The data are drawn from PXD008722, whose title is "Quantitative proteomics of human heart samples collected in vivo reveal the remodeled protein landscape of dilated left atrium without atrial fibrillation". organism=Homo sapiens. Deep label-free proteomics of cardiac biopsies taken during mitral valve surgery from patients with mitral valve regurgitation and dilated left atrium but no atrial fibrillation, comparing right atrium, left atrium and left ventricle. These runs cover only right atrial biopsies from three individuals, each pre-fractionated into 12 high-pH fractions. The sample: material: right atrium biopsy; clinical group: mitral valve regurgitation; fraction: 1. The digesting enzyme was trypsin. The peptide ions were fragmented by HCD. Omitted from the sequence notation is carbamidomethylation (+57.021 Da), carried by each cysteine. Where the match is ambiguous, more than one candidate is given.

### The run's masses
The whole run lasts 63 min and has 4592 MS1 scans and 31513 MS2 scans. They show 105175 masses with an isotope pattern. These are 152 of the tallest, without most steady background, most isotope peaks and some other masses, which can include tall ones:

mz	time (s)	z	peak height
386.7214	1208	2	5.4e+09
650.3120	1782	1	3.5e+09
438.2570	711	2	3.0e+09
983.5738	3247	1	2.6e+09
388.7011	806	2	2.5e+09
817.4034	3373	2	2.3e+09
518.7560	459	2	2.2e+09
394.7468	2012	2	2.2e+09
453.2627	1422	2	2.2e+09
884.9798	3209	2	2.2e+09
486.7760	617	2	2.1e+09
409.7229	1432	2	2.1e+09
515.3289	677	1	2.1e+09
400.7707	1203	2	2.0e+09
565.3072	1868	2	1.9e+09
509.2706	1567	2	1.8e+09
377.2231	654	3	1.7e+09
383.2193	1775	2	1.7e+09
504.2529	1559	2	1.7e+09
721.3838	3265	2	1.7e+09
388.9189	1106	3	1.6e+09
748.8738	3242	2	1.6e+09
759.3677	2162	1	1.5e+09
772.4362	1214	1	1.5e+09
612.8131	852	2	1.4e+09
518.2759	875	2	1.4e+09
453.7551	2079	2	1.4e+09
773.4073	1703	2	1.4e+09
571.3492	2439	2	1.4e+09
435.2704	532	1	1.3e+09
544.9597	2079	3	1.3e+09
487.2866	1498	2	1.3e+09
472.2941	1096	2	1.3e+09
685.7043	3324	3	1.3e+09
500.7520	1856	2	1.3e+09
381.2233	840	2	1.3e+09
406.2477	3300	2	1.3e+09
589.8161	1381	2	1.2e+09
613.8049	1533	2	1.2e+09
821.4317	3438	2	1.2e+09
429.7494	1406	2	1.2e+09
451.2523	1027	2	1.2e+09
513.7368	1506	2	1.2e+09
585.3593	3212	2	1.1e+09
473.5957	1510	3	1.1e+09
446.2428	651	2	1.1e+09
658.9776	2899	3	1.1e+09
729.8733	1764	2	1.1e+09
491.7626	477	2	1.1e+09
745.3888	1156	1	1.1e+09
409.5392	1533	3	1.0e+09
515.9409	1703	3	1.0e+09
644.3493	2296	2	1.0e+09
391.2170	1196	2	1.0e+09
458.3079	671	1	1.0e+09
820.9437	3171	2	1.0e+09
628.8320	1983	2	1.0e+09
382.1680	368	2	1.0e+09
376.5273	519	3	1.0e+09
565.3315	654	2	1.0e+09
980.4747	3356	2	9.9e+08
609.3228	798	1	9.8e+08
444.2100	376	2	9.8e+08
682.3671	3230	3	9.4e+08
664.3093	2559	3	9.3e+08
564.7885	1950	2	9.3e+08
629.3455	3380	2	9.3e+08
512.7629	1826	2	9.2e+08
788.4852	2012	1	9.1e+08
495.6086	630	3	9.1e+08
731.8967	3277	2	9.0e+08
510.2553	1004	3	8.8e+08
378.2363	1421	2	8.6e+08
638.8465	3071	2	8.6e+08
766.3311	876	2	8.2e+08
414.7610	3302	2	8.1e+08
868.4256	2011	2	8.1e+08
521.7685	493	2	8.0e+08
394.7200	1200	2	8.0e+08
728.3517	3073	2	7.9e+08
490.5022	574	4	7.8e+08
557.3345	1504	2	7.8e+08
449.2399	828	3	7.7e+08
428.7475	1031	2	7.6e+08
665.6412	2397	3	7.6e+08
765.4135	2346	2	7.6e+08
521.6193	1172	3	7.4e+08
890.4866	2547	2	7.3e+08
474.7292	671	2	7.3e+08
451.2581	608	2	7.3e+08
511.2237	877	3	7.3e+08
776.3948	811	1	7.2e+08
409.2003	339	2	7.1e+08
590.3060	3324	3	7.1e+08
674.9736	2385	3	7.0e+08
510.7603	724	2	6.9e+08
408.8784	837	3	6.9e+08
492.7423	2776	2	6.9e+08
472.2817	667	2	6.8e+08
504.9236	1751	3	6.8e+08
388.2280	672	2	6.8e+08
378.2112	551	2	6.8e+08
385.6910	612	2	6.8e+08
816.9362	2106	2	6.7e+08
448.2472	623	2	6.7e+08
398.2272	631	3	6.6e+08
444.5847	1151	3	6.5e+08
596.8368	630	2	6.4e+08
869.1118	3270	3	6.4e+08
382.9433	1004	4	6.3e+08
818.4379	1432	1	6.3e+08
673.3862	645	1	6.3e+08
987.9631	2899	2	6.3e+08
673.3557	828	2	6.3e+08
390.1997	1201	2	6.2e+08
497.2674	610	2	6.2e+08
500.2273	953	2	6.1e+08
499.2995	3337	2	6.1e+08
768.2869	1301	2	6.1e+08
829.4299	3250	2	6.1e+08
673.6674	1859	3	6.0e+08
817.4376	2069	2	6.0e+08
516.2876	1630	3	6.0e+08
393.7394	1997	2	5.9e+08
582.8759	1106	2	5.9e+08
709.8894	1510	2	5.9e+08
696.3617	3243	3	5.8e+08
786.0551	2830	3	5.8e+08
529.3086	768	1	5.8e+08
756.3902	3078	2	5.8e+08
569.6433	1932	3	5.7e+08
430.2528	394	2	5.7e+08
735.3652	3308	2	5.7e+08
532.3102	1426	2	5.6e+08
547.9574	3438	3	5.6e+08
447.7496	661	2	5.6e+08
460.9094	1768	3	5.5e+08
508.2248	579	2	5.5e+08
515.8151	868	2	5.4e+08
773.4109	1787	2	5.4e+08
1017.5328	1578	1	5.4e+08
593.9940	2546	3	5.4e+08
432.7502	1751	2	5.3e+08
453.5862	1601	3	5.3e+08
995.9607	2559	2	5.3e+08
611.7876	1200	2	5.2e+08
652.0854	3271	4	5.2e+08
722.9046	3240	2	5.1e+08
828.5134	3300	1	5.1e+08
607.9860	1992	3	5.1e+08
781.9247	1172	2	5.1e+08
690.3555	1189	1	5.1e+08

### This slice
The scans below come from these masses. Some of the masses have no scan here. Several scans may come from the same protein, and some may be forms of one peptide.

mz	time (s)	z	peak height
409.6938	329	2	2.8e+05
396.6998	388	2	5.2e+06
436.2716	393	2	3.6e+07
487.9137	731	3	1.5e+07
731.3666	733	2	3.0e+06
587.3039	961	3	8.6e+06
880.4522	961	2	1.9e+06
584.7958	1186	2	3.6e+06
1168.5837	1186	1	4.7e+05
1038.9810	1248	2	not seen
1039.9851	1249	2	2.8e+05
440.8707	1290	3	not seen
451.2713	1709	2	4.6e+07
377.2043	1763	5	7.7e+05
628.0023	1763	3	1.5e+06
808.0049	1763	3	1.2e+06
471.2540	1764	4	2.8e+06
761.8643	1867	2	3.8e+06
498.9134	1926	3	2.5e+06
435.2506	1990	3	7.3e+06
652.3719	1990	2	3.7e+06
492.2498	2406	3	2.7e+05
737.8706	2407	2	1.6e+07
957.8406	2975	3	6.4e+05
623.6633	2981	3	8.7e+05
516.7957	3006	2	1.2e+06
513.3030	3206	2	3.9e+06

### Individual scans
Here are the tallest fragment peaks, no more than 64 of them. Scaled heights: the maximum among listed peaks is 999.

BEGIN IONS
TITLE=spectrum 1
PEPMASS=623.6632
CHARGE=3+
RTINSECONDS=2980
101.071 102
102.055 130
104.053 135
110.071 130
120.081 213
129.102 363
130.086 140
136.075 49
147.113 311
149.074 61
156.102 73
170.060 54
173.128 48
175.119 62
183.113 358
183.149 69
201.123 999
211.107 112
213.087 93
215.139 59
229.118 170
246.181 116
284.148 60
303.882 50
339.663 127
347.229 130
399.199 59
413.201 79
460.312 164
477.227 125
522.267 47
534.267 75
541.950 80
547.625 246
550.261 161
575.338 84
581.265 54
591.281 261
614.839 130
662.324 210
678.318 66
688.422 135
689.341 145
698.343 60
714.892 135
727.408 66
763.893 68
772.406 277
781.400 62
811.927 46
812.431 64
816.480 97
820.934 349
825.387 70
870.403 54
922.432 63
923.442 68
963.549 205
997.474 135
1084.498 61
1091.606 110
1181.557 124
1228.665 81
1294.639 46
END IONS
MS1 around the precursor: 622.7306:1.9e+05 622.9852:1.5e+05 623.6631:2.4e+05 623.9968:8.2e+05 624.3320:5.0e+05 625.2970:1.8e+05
Ion assignments:
147.113 → y1 +K
246.181 → y2 +V
347.229 → y3 +T
460.312 → y4 +I
575.338 → y5 +D
688.422 → y6 +L
816.480 → y7 +Q
963.549 → y8 +F
1091.606 → y9 +Q
1228.665 → y10 +H
614.839 → y10^2+
714.892 → y12^2+ +TV
772.406 → y13^2+ +N[Deamidated]
820.934 → y14^2+ +P
547.625 → y14^3+
229.118 → b2 +EV
1181.557 → b10
591.281 → b10^2+
1294.639 → b11 +L
129.102 → y1-18
130.086 → y1-17
763.893 → y13-17^2+
811.927 → y14-18^2+
211.107 → b2-18
102.055 → a1
201.123 → a2
213.087 → internal PN[Deamidated]
215.139 → internal IT
413.201 → internal VPN[Deamidated]T
550.261 → internal PN[Deamidated]TVH
678.318 → internal PN[Deamidated]TVHQ
101.071 → immonium Q
110.071 → immonium H
120.081 → immonium F
812.431 → y14-18^2+ isotope
Candidate peptides:
1. EVPN[Deamidated]TVHQFQLDITVK (99%)
Source protein: NADH dehydrogenase [ubiquinone] 1 alpha subcomplex subunit 6 (NDUFA6, P56556)

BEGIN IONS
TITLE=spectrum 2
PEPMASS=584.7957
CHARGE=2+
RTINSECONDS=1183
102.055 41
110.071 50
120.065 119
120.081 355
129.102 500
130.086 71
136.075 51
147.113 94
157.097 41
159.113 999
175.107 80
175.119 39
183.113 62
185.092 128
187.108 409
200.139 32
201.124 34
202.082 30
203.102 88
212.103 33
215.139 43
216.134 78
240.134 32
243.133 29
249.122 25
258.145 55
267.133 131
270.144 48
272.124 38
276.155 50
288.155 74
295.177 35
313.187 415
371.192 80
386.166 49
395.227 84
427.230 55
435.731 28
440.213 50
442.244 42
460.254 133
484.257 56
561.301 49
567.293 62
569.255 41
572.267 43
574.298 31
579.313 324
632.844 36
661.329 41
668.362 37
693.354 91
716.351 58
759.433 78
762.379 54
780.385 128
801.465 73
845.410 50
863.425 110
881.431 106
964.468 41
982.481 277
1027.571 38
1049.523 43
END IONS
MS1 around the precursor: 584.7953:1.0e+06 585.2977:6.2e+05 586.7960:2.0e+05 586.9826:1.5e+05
Ion assignments:
120.065 → y1 +T
267.133 → y2 +F
395.227 → y3 +K
579.313 → y5 +PS
693.354 → y6 +N
780.385 → y7 +S
881.431 → y8 +T
982.481 → y9 +T
187.108 → b2 +SV
288.155 → b3 +T
1049.523 → b10
102.055 → y1-18
249.122 → y2-18
561.301 → y5-18
762.379 → y7-18
863.425 → y8-18
964.468 → y9-18
270.144 → b3-18
371.192 → b4-18
572.267 → b6-18
159.113 → a2
157.097 → internal PS-28
175.107 → internal TT-28
183.113 → internal VT-18
185.092 → internal PS
201.124 → internal VT
202.082 → internal SN
203.102 → internal TT
212.103 → internal NP
216.134 → internal SK
295.177 → internal PSK-18
313.187 → internal PSK
386.166 → internal SNPS
427.230 → internal NPSK
460.254 → internal PSKF
120.081 → immonium F
Candidate peptides:
1. SVTTSNPSKFT (99%)
Source protein: Cysteine and glycine-rich protein 3 (CSRP3, P50461)

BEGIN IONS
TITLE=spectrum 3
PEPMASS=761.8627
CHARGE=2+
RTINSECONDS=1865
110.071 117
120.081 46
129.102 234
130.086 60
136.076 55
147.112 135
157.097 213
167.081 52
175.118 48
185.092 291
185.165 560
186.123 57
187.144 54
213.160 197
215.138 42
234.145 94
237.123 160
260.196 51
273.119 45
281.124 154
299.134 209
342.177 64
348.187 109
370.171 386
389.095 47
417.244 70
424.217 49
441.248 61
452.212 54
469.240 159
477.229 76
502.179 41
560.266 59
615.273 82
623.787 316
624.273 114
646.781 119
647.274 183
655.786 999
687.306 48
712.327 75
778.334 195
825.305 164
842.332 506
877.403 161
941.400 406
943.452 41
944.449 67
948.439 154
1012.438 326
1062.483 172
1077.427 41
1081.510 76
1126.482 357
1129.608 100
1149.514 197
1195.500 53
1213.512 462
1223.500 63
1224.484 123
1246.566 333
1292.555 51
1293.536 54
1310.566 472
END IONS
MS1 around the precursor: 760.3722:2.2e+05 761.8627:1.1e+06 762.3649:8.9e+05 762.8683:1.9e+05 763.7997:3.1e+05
Ion assignments:
147.112 → y1 +K
234.145 → y2 +S
348.187 → y3 +N
477.229 → y4 +E
842.332 → y6 +W[Dioxidation]M[Oxidation]
941.400 → y7 +V
1012.438 → y8 +A
1126.482 → y9 +N
1213.512 → y10 +S
1310.566 → y11 +P
655.786 → y11^2+
712.327 → y12^2+ +L
213.160 → b2 +VL
129.102 → y1-18
130.086 → y1-17
560.266 → y5-64
778.334 → y6-64
825.305 → y6-17
877.403 → y7-64
948.439 → y8-64
1062.483 → y9-64
1149.514 → y10-64
1195.500 → y10-18
1246.566 → y11-64
1292.555 → y11-18
1293.536 → y11-17
623.787 → y11-64^2+
646.781 → y11-18^2+
647.274 → y11-17^2+
185.165 → a2
157.097 → internal PS-28
167.081 → internal PS-18
185.092 → internal PS
273.119 → internal SNA
281.124 → internal PSN-18
299.134 → internal PSN
370.171 → internal PSNA
469.240 → internal PSNAV
687.306 → internal PSNAVW[Dioxidation]
Candidate peptides:
1. VLPSNAVW[Dioxidation]M[Oxidation]ENSK (90%)
Source protein: Acyl-coenzyme A thioesterase 9, mitochondrial (ACOT9, Q9Y305)

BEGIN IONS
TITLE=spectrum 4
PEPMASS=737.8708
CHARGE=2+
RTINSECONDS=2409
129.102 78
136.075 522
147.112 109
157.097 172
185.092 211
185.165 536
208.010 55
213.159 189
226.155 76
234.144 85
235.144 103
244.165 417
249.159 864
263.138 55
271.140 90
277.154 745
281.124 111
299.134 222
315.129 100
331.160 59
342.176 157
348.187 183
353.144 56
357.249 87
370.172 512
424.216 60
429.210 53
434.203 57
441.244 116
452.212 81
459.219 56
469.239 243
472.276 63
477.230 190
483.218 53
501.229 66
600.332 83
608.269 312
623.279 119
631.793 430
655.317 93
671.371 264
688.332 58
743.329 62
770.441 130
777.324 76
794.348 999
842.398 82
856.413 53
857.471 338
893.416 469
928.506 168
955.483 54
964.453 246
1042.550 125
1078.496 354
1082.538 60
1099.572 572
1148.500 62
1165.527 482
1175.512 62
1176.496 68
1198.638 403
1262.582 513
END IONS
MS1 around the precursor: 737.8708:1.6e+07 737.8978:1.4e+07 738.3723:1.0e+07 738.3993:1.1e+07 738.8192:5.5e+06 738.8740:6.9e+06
Relative to scan 3, this peptide measures about 47.98 Da lighter. Recurring here: that scan's b2, y1, y2, y3 and y4. Moved by the same mass: that scan's y6 to 794.348, y7 to 893.416, y8 to 964.453, y9 to 1078.496, y10 to 1165.527.
Ion assignments:
147.112 → y1 +K
234.144 → y2 +S
348.187 → y3 +N
477.230 → y4 +E
608.269 → y5 +M
794.348 → y6 +W
893.416 → y7 +V
964.453 → y8 +A
1078.496 → y9 +N
1165.527 → y10 +S
1262.582 → y11 +P
631.793 → y11^2+
688.332 → y12^2+ +L
213.159 → b2 +VL
129.102 → y1-18
331.160 → y3-17
459.219 → y4-18
777.324 → y6-17
1148.500 → y10-17
623.279 → y11-17^2+
185.165 → a2
157.097 → internal PS-28
185.092 → internal PS
281.124 → internal PSN-18
299.134 → internal PSN
370.172 → internal PSNA
469.239 → internal PSNAV
655.317 → internal PSNAVW
Candidate peptides:
1. VLPSNAVWMENSK (99%)
Source protein: Acyl-coenzyme A thioesterase 9, mitochondrial (ACOT9, Q9Y305)
Likely interfering peptide: IYVGNASVAQDIPK (2+), giving y2 244.165, b2 277.154, y3 357.249, y4 472.276, y5 600.332, y6 671.371, y7 770.441, y8 857.471, y9 928.506, y10 1042.550, y11 1099.572, y12 1198.638

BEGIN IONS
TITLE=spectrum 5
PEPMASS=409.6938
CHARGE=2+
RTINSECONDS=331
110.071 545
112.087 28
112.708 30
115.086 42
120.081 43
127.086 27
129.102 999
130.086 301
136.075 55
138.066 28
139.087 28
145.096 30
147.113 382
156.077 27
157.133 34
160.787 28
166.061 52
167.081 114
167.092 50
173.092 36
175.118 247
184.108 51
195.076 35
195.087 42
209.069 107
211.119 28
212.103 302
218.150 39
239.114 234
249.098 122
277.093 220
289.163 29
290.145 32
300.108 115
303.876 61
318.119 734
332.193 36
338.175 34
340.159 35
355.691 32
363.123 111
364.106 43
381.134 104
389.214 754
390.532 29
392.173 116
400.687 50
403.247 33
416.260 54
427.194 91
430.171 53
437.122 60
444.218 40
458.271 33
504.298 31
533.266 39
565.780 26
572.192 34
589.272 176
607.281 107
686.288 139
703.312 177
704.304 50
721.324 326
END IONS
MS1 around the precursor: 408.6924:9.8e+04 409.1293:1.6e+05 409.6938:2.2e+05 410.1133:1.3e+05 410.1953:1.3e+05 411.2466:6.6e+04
Ion assignments:
147.113 → y1 +K
218.150 → y2 +A
332.193 → y4 +GG
389.214 → y5 +G
607.281 → y6 +W[Dioxidation]
721.324 → y7 +N
212.103 → b2 +PN
430.171 → b3 +W[Dioxidation]
129.102 → y1-18
130.086 → y1-17
704.304 → y7-17
195.076 → b2-17
184.108 → a2
400.687 → prec-18^2+
Candidate peptides:
1. PNW[Dioxidation]GGGAK (90%)
Source protein: Cysteine and glycine-rich protein 3 (CSRP3, P50461)

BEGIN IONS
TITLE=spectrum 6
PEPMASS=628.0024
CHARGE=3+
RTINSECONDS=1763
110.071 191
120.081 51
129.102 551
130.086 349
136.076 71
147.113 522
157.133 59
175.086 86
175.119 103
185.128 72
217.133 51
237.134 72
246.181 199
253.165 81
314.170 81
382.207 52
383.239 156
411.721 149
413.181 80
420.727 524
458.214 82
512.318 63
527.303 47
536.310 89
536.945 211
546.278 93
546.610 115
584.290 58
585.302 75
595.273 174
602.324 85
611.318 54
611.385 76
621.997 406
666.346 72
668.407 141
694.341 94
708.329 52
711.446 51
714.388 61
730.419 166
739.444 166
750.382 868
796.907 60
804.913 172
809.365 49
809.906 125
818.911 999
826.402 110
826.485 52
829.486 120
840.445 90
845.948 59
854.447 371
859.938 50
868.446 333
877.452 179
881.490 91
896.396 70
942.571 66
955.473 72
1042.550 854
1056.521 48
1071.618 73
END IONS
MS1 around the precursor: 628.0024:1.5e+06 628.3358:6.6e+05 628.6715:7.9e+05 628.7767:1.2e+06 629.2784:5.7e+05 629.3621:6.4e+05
Ion assignments:
147.113 → y1 +K
246.181 → y2 +V
383.239 → y3 +H
840.445 → y6 +WRD
420.727 → y6^2+
955.473 → y7 +N[Deamidated]
1056.521 → y8 +T
512.318 → b4
611.385 → b5 +V
668.407 → b6 +G
739.444 → b7 +A
1042.550 → b10 +STN[Deamidated]
750.382 → b13^2+ +WRD
818.911 → b14^2+ +H
868.446 → b15^2+ +V
129.102 → y1-18
130.086 → y1-17
411.721 → y6-18^2+
253.165 → b2-17
382.207 → b3-17
809.906 → b14-18^2+
859.938 → b15-17^2+
711.446 → a7
621.997 → prec-18^3+
237.134 → internal HV
458.214 → internal N[Deamidated]WR
595.273 → internal WRDH
110.071 → immonium H
Candidate peptides:
1. LREIVGASTN[Deamidated]WRDHVK (99%)
Source protein: Acyl-coenzyme A thioesterase 9, mitochondrial (ACOT9, Q9Y305)

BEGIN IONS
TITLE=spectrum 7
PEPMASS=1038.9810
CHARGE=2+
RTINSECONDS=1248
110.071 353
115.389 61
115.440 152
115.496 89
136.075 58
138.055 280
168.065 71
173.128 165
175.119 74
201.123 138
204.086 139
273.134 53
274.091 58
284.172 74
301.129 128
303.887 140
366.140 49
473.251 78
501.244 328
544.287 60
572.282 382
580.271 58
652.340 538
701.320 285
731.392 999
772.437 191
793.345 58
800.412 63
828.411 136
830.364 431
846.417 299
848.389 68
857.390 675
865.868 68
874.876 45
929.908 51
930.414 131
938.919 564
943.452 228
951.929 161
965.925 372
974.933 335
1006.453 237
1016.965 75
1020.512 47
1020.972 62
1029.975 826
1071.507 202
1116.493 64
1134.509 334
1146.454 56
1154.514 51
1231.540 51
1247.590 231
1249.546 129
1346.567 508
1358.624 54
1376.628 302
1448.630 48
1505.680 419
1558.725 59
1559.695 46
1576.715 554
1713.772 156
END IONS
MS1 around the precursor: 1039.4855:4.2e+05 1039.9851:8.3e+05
Ion assignments:
284.172 → y2 +HK
731.392 → y6
846.417 → y7 +N[Deamidated]
1006.453 → y8 +C
1134.509 → y9 +Q
1247.590 → y10 +I
1376.628 → y11 +E
1505.680 → y12 +E
1576.715 → y13 +A
1713.772 → y14 +H
857.390 → y14^2+
938.919 → y15^2+ +Y
201.123 → b2 +TV
501.244 → b4 +YH
572.282 → b5 +A
701.320 → b6 +E
830.364 → b7 +E
943.452 → b8 +I
1071.507 → b9 +Q
1231.540 → b10 +C
1346.567 → b11 +N[Deamidated]
1559.695 → b13 +GR
965.925 → b16^2+ +SFH
828.411 → y7-18
1116.493 → y9-18
1358.624 → y11-18
848.389 → y14-18^2+
929.908 → y15-18^2+
930.414 → y15-17^2+
173.128 → a2
473.251 → a4
544.287 → a5
1029.975 → prec-18^2+
273.134 → internal YH-28
301.129 → internal YH
110.071 → immonium H
136.075 → immonium Y
Candidate peptides:
1. TVYHAEEIQCN[Deamidated]GRSFHK (99%)
Source protein: Cysteine and glycine-rich protein 3 (CSRP3, P50461)

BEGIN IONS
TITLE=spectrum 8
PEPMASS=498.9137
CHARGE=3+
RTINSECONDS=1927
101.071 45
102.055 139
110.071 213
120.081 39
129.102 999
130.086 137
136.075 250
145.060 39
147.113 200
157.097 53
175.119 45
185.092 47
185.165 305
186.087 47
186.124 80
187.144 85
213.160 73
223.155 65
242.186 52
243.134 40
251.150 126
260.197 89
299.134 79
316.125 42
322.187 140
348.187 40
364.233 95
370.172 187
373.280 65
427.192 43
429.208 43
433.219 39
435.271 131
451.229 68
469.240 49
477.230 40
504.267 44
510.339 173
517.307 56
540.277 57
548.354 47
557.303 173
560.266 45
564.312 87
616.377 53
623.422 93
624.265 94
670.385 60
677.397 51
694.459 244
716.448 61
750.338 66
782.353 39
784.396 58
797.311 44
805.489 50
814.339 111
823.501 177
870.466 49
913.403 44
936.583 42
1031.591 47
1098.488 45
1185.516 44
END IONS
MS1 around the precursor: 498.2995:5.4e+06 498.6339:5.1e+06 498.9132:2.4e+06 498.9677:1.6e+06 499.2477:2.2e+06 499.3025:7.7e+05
Relative to scan 4, this peptide measures about 19.99 Da heavier. Shared peaks include that scan's b2, y1, y3 and y4. Moved by the same mass: that scan's y6 to 814.339, y7 to 913.403, y9 to 1098.488, y10 to 1185.516.
Ion assignments:
147.113 → y1 +K
348.187 → y3 +NS
477.230 → y4 +E
624.265 → y5 +M[Oxidation]
814.339 → y6 +W[Trp->Kynurenin]
913.403 → y7 +V
1098.488 → y9 +NA
1185.516 → y10 +S
213.160 → b2 +VL
129.102 → y1-18
130.086 → y1-17
560.266 → y5-64
750.338 → y6-64
797.311 → y6-17
564.312 → b6-18
185.165 → a2
102.055 → immonium E
Candidate peptides:
1. VLPSNAVW[Trp->Kynurenin]M[Oxidation]ENSK (90%)
Source protein: Acyl-coenzyme A thioesterase 9, mitochondrial (ACOT9, Q9Y305)

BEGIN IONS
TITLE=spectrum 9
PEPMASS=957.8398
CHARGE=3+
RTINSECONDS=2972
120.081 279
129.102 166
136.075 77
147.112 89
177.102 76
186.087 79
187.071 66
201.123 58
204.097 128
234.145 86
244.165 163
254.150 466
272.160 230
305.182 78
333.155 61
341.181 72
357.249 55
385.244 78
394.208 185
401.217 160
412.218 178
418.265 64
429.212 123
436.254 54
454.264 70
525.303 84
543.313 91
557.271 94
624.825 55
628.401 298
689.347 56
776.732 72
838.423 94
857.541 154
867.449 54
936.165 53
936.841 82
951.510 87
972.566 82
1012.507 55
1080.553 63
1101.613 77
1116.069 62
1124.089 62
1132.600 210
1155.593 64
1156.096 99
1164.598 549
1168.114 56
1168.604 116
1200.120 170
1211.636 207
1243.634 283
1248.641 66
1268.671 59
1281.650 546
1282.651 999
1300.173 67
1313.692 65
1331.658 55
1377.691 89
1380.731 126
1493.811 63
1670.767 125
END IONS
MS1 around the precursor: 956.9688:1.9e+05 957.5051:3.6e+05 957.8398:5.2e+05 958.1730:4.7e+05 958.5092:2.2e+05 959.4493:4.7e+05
Ion assignments:
147.112 → y1 +K
234.145 → y2 +S
305.182 → y3 +A
418.265 → y4 +L
628.401 → y6 +PL
857.541 → y8 +TK
972.566 → y9 +D
1101.613 → y10 +E
1248.641 → y11 +M[Oxidation]
624.825 → y11^2+
1377.691 → y12 +E
689.347 → y12^2+
1116.069 → y19^2+
1164.598 → y20^2+ +P
1200.120 → y21^2+ +A
1243.634 → y22^2+ +S
1300.173 → y23^2+ +L
272.160 → b3 +ASL
385.244 → b4 +L
543.313 → b6 +SA
1281.650 → b12
1380.731 → b13 +V
1493.811 → b14 +I
129.102 → y1-18
201.123 → y4-17^2+
1313.692 → y12-64
1132.600 → y20-64^2+
1155.593 → y20-18^2+
1156.096 → y20-17^2+
1168.114 → y21-64^2+
1211.636 → y22-64^2+
254.150 → b3-18
454.264 → b5-18
525.303 → b6-18
244.165 → a3
357.249 → a4
936.165 → prec-64^3+
951.510 → prec-18^3+
1282.651 → b12 isotope
Candidate peptides:
1. ASLLSAPPCRDIVIEM[Oxidation]EDTKPLLASK isolated at M+1 (99%)
Source protein: Myoferlin (MYOF, Q9NZM1)

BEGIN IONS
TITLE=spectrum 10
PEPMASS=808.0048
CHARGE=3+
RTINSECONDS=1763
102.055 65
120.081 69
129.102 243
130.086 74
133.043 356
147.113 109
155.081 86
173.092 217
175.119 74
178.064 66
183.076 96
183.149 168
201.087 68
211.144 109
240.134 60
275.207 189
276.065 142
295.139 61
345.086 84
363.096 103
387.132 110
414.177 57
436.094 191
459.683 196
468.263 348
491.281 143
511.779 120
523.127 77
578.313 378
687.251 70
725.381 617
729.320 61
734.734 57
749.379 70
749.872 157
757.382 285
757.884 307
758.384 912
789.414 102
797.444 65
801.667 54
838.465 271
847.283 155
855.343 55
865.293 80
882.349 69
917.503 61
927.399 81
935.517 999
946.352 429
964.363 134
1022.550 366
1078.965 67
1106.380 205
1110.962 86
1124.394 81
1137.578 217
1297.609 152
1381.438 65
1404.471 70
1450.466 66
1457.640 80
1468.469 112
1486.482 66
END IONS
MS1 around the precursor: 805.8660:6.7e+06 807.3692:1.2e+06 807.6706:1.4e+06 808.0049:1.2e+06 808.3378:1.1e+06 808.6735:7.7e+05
Ion assignments: no ion series assigned
Candidate peptides: no confident match

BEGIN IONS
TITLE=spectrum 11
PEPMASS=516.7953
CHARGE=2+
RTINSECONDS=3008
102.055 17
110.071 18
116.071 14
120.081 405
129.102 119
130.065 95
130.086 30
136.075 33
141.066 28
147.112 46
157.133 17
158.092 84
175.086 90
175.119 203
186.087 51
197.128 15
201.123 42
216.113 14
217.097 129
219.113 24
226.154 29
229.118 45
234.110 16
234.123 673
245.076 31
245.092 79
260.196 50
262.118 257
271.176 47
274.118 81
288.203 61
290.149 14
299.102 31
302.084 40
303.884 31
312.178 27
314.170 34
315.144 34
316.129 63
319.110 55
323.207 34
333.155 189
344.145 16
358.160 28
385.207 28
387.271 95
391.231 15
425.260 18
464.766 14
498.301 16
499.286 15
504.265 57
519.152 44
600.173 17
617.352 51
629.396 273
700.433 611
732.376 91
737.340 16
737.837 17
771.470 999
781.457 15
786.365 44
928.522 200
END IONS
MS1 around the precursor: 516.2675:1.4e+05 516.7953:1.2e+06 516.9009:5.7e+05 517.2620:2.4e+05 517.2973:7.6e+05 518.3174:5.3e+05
Ion assignments:
175.119 → y1 +R
288.203 → y2 +L
387.271 → y3 +V
629.396 → y5 +LE
700.433 → y6 +A
771.470 → y7 +A
262.118 → b2 +NF
333.155 → b3 +A
158.092 → y1-17
271.176 → y2-17
498.301 → y4-18
499.286 → y4-17
245.092 → b2-17
315.144 → b3-18
316.129 → b3-17
234.123 → a2
201.123 → internal EV-28
219.113 → internal FA
229.118 → internal EV
290.149 → internal FAA
314.170 → internal ALE
385.207 → internal AALE
102.055 → immonium E
120.081 → immonium F
Candidate peptides:
1. NFAALEVLR (99%)
Source protein: UDP-N-acetylhexosamine pyrophosphorylase-like protein 1 (UAP1L1, Q3KQV9)

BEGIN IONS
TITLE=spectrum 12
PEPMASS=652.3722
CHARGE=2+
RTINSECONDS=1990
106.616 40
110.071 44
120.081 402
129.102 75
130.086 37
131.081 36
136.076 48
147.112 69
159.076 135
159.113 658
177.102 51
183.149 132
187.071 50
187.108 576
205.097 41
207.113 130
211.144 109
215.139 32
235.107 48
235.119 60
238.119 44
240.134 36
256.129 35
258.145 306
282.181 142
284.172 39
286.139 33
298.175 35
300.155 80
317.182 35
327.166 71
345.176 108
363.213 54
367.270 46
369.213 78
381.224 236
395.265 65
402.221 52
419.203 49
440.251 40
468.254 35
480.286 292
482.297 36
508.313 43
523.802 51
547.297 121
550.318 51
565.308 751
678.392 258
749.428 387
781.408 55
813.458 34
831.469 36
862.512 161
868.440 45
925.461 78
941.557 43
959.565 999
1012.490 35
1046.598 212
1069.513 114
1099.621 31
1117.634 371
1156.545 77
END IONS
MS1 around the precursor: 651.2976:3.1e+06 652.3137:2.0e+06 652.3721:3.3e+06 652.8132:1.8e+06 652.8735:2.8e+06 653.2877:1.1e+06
Ion assignments:
147.112 → y1 +K
284.172 → y2 +H
381.224 → y3 +P
468.254 → y4 +S
565.308 → y5 +P
678.392 → y6 +L
749.428 → y7 +A
862.512 → y8 +L
959.565 → y9 +P
480.286 → y9^2+
1046.598 → y10 +S
523.802 → y10^2+
1117.634 → y11 +A
187.108 → b2 +SV
258.145 → b3 +A
345.176 → b4 +S
129.102 → y1-18
130.086 → y1-17
363.213 → y3-18
547.297 → y5-18
941.557 → y9-18
1099.621 → y11-18
550.318 → y11-18^2+
240.134 → b3-18
327.166 → b4-18
159.113 → a2
317.182 → a4
131.081 → internal AS-28
159.076 → internal AS
183.149 → internal PL-28
211.144 → internal PL
235.119 → internal PH
238.119 → internal ASP-18
256.129 → internal ASP
282.181 → internal PLA
298.175 → internal SPL
369.213 → internal ASPL
395.265 → internal PLAL
419.203 → internal PSPH
110.071 → immonium H
Candidate peptides:
1. SVASPLALPSPHK (99%)
Source protein: Sorbin and SH3 domain-containing protein 1 (SORBS1, Q9BX66)

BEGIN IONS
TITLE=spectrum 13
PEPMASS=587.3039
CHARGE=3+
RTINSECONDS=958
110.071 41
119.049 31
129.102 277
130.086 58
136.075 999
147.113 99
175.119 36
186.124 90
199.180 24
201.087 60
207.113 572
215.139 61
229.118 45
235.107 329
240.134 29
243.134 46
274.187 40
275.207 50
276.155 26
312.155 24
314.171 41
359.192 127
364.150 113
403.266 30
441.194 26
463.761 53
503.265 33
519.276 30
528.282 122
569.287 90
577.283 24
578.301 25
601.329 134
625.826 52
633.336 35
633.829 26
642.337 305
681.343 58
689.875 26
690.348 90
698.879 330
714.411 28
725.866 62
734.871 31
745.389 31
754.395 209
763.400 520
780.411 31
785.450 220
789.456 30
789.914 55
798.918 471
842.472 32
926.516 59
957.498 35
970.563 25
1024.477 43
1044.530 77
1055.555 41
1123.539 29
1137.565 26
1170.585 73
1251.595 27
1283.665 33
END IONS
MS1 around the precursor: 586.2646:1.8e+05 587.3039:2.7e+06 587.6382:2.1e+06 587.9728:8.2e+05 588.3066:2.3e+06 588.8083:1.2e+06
Ion assignments:
147.113 → y1 +K
275.207 → y2 +K
403.266 → y3 +Q
789.456 → y6 +RTE
926.516 → y7 +H
463.761 → y7^2+
1055.555 → y8 +E
528.282 → y8^2+
1170.585 → y9 +D
1283.665 → y10 +L
642.337 → y10^2+
698.879 → y11^2+ +L
763.400 → y12^2+ +E
798.918 → y13^2+ +A
235.107 → b2 +YA
364.150 → b3 +E
129.102 → y1-18
130.086 → y1-17
519.276 → y8-18^2+
577.283 → y9-17^2+
633.336 → y10-18^2+
633.829 → y10-17^2+
689.875 → y11-18^2+
754.395 → y12-18^2+
789.914 → y13-18^2+
207.113 → a2
201.087 → internal AE
215.139 → internal EL-28
229.118 → internal LD
243.134 → internal EL
314.171 → internal AEL
110.071 → immonium H
136.075 → immonium Y
Candidate peptides:
1. YAELLDEHRTEQKK (99%)
Source protein: Beta-taxilin (TXLNB, Q8N3L3)

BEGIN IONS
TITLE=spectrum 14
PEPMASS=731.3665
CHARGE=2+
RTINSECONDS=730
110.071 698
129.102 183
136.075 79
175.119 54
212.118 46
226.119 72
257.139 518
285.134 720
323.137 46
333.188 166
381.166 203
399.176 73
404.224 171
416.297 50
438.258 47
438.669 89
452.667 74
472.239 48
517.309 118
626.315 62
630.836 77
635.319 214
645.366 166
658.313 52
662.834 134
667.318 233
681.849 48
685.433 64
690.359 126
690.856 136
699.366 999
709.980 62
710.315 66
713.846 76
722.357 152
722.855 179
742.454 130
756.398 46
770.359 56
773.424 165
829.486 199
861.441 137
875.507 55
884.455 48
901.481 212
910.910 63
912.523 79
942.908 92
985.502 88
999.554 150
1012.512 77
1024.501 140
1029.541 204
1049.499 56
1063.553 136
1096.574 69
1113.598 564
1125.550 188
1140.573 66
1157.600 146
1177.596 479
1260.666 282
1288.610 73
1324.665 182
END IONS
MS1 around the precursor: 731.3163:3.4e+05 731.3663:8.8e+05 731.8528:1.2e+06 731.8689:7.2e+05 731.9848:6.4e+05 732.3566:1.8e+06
Ion assignments:
416.297 → y3 +LRK
685.433 → y6 +PAT
742.454 → y7 +G
829.486 → y8 +S
1063.553 → y10 +SM[Oxidation]
1177.596 → y11 +N
1324.665 → y12 +F
662.834 → y12^2+
285.134 → b2 +HF
399.176 → b3 +N
658.313 → b12^2+
129.102 → y1-18
912.523 → y9-64
999.554 → y10-64
1113.598 → y11-64
1260.666 → y12-64
630.836 → y12-64^2+
381.166 → b3-18
257.139 → a2
699.366 → prec-64^2+
722.357 → prec-18^2+
722.855 → prec-17^2+
226.119 → internal GPA
110.071 → immonium H
Candidate peptides:
1. HFNSM[Oxidation]SGPATLRK (99%)
Source protein: Acyl-coenzyme A thioesterase 9, mitochondrial (ACOT9, Q9Y305)
Likely interfering peptide: ASM[Oxidation]QQQQQLASAR (2+), giving y1 175.119, y3 333.188, y4 404.224, y5 517.309, y6 645.366, y7 773.424, y8 901.481, y9 1029.541, y10 1157.600

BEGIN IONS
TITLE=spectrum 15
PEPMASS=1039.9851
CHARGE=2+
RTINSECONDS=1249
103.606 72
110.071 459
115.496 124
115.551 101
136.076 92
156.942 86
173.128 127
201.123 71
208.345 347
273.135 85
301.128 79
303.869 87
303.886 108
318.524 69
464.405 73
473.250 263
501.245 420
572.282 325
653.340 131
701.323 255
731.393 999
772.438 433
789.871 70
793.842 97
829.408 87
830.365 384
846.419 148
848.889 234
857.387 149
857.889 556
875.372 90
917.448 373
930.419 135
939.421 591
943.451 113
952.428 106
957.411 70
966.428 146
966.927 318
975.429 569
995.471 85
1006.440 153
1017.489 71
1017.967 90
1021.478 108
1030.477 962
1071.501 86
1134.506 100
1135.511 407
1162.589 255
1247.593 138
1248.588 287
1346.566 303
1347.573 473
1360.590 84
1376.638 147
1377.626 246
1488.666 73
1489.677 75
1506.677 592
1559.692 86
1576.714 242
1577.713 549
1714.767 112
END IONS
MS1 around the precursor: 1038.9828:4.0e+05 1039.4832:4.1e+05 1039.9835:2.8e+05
Ion assignments:
731.393 → y6
846.419 → y7 +N[Deamidated]
1134.506 → y9 +QC
1247.593 → y10 +I
1376.638 → y11 +E
1576.714 → y13 +AE
857.387 → y14^2+ +H
201.123 → b2 +TV
501.245 → b4 +YH
572.282 → b5 +A
701.323 → b6 +E
830.365 → b7 +E
943.451 → b8 +I
1071.501 → b9 +Q
1346.566 → b11 +CN[Deamidated]
1559.692 → b13 +GR
957.411 → b16-17^2+
173.128 → a2
473.250 → a4
273.135 → internal YH-28
301.128 → internal YH
110.071 → immonium H
136.076 → immonium Y
857.889 → y14^2+ isotope
1135.511 → y9 isotope
1248.588 → y10 isotope
1347.573 → b11 isotope
1577.713 → y13 isotope
Candidate peptides:
1. TVYHAEEIQCN[Deamidated]GRSFHK isolated at M+2 (90%)
Source protein: Cysteine and glycine-rich protein 3 (CSRP3, P50461)

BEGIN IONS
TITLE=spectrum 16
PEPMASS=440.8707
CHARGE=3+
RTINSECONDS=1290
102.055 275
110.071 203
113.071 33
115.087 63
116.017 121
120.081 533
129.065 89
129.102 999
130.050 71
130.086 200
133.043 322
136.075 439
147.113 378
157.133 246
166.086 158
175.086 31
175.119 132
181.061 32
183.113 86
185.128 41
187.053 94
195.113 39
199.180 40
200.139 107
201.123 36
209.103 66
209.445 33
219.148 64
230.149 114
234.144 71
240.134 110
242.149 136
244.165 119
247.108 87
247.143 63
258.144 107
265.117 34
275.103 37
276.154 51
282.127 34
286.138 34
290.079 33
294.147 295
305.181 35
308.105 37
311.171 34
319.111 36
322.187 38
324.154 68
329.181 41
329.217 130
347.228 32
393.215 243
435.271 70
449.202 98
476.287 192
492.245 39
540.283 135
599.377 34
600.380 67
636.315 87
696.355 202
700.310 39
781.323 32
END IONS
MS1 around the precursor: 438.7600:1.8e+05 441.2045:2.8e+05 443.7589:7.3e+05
Ion assignments:
147.113 → y1 +K
294.147 → y2 +M[Oxidation]
393.215 → y3 +V
540.283 → y4 +F
700.310 → y5 +C
200.139 → b2 +AK
329.181 → b3 +E
492.245 → b4 +Y
781.323 → b6 +EC
129.102 → y1-18
130.086 → y1-17
230.149 → y2-64
329.217 → y3-64
476.287 → y4-64
636.315 → y5-64
183.113 → b2-17
311.171 → b3-18
102.055 → immonium E
120.081 → immonium F
133.043 → immonium C(cam)
136.075 → immonium Y
Candidate peptides:
1. AKEYECFVM[Oxidation]K (99%)
Source protein: Beta-taxilin (TXLNB, Q8N3L3)

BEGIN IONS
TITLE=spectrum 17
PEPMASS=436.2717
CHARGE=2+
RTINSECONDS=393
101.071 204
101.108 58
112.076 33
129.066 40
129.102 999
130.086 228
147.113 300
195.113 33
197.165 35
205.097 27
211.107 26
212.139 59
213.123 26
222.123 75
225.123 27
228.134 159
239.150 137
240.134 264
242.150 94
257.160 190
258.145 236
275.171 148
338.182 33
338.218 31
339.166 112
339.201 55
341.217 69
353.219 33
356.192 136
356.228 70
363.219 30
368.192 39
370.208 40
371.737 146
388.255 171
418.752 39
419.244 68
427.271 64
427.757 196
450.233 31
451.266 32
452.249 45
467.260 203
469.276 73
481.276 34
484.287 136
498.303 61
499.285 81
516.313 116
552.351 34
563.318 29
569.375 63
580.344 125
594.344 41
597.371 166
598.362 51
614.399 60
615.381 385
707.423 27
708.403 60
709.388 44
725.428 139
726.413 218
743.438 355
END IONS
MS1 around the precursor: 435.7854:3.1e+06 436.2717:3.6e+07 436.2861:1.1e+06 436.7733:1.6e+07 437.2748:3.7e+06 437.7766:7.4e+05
Ion assignments:
147.113 → y1 +K
275.171 → y2 +Q
388.255 → y3 +I
516.313 → y4 +Q
615.381 → y5 +V
743.438 → y6 +Q
257.160 → b2 +KQ
356.228 → b3 +V
484.287 → b4 +Q
597.371 → b5 +I
725.428 → b6 +Q
363.219 → b6^2+
129.102 → y1-18
130.086 → y1-17
258.145 → y2-17
498.303 → y4-18
499.285 → y4-17
726.413 → y6-17
239.150 → b2-18
240.134 → b2-17
338.218 → b3-18
339.201 → b3-17
467.260 → b4-17
580.344 → b5-17
707.423 → b6-18
708.403 → b6-17
101.108 → a1
569.375 → a5
427.757 → prec-17^2+
228.134 → internal QV
242.150 → internal QI
341.217 → internal VQI
356.192 → internal QVQ
370.208 → internal QIQ
469.276 → internal QVQI
101.071 → immonium Q
Candidate peptides:
1. KQVQIQK (99%)
Source protein: Beta-taxilin (TXLNB, Q8N3L3)

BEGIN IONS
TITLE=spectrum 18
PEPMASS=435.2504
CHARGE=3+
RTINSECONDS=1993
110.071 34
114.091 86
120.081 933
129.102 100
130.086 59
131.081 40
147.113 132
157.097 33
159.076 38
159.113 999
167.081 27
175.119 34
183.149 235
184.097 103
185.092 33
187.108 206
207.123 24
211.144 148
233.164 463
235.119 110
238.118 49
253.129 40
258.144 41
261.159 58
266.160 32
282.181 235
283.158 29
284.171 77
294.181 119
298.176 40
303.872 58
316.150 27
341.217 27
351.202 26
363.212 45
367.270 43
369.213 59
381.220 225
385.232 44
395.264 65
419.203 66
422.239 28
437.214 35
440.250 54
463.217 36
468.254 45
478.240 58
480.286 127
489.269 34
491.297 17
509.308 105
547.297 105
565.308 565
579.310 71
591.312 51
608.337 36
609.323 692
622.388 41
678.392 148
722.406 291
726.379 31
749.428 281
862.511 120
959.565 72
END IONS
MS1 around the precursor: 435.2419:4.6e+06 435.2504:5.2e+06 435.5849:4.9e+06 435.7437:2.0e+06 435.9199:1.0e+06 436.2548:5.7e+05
The same neutral mass as scan 12, in a different charge state and at about the same time. Shared peaks include that scan's y3, y4, y5, y6, y7, y8, y9 and y9^2+.
Ion assignments:
147.113 → y1 +K
284.171 → y2 +H
381.220 → y3 +P
468.254 → y4 +S
565.308 → y5 +P
283.158 → y5^2+
678.392 → y6 +L
749.428 → y7 +A
862.511 → y8 +L
959.565 → y9 +P
480.286 → y9^2+
187.108 → b2 +SV
258.144 → b3 +A
129.102 → y1-18
130.086 → y1-17
266.160 → y2-18
363.212 → y3-18
547.297 → y5-18
608.337 → b7-18
159.113 → a2
131.081 → internal AS-28
157.097 → internal SP-28
159.076 → internal AS
167.081 → internal SP-18
183.149 → internal PL-28
185.092 → internal SP
207.123 → internal PH-28
211.144 → internal PL
235.119 → internal PH
282.181 → internal PLA
298.176 → internal SPL
369.213 → internal ASPL
395.264 → internal PLAL
419.203 → internal PSPH
110.071 → immonium H
Candidate peptides:
1. SVASPLALPSPHK (99%)
Source protein: Sorbin and SH3 domain-containing protein 1 (SORBS1, Q9BX66)

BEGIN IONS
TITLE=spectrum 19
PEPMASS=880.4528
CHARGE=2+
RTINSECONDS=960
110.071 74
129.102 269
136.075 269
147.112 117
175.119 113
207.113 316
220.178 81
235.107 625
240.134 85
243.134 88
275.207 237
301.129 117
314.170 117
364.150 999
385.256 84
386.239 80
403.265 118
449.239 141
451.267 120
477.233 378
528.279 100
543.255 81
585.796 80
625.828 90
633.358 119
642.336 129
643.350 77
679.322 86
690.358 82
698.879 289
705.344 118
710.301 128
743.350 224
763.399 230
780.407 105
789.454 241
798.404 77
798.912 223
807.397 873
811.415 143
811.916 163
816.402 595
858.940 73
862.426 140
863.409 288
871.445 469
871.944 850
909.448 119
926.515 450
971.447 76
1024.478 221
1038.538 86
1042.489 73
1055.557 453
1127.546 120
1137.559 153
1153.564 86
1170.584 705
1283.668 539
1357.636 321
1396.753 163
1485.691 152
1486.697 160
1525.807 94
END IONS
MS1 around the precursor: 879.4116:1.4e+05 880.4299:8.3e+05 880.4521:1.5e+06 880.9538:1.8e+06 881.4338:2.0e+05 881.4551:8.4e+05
The same neutral mass as scan 13, in a different charge state and at about the same time. Recurring here: that scan's y8, y8^2+, y9, y10, y10^2+, y11^2+, y12^2+ and y13^2+.
Ion assignments:
147.112 → y1 +K
275.207 → y2 +K
403.265 → y3 +Q
633.358 → y5 +TE
789.454 → y6 +R
926.515 → y7 +H
1055.557 → y8 +E
528.279 → y8^2+
1170.584 → y9 +D
585.796 → y9^2+
1283.668 → y10 +L
642.336 → y10^2+
1396.753 → y11 +L
698.879 → y11^2+
1525.807 → y12 +E
763.399 → y12^2+
798.912 → y13^2+ +A
235.107 → b2 +YA
364.150 → b3 +E
477.233 → b4 +L
705.344 → b6 +LD
971.447 → b8 +EH
1127.546 → b9 +R
1357.636 → b11 +TE
679.322 → b11^2+
1485.691 → b12 +Q
743.350 → b12^2+
807.397 → b13^2+ +K
129.102 → y1-18
385.256 → y3-18
386.239 → y3-17
1038.538 → y8-17
1153.564 → y9-17
207.113 → a2
449.239 → a4
871.445 → prec-18^2+
871.944 → prec-17^2+
243.134 → internal EL
314.170 → internal AEL
110.071 → immonium H
136.075 → immonium Y
1486.697 → b12 isotope
Candidate peptides:
1. YAELLDEHRTEQKK (99%)
Source protein: Beta-taxilin (TXLNB, Q8N3L3)

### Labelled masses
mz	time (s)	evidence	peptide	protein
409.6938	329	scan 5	PNW[Dioxidation]GGGAK	CSRP3
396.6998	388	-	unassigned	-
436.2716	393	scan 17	KQVQIQK	TXLNB
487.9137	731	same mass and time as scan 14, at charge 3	HFNSM[Oxidation]SGPATLRK	ACOT9
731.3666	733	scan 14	HFNSM[Oxidation]SGPATLRK	ACOT9
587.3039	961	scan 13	YAELLDEHRTEQKK	TXLNB
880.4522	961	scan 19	YAELLDEHRTEQKK	TXLNB
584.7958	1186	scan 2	SVTTSNPSKFT	CSRP3
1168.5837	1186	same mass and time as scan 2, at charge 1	SVTTSNPSKFT	CSRP3
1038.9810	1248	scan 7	TVYHAEEIQCN[Deamidated]GRSFHK	CSRP3
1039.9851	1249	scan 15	TVYHAEEIQCN[Deamidated]GRSFHK isolated at M+2	CSRP3
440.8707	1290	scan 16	AKEYECFVM[Oxidation]K	TXLNB
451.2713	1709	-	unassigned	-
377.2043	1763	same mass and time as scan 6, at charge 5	LREIVGASTN[Deamidated]WRDHVK	ACOT9
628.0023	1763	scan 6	LREIVGASTN[Deamidated]WRDHVK	ACOT9
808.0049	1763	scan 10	unassigned	-
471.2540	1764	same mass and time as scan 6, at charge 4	LREIVGASTN[Deamidated]WRDHVK	ACOT9
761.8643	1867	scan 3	VLPSNAVW[Dioxidation]M[Oxidation]ENSK	ACOT9
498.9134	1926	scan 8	VLPSNAVW[Trp->Kynurenin]M[Oxidation]ENSK	ACOT9
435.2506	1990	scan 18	SVASPLALPSPHK	SORBS1
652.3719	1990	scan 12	SVASPLALPSPHK	SORBS1
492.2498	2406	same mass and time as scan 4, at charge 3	VLPSNAVWMENSK	ACOT9
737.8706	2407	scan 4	VLPSNAVWMENSK	ACOT9
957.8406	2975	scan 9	ASLLSAPPCRDIVIEM[Oxidation]EDTKPLLASK isolated at M+1	MYOF
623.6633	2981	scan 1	EVPN[Deamidated]TVHQFQLDITVK	NDUFA6
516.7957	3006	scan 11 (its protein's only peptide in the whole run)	NFAALEVLR	UAP1L1 (rests on one peptide)
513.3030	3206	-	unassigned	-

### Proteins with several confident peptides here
- Scans 2, 5, 7 and 15: 3 peptides of Cysteine and glycine-rich protein 3 (CSRP3, P50461). These scans cover residues 2-9, 16-32 and 101-111 of its 194 residues.
- Scans 3, 4, 6, 8 and 14: 3 peptides of Acyl-coenzyme A thioesterase 9, mitochondrial (ACOT9, Q9Y305). These scans cover residues 44-59, 280-292 and 421-433 of its 439 residues.
- Scans 13, 16, 17 and 19: 3 peptides of Beta-taxilin (TXLNB, Q8N3L3). These scans cover residues 169-182, 189-195 and 427-436 of its 684 residues.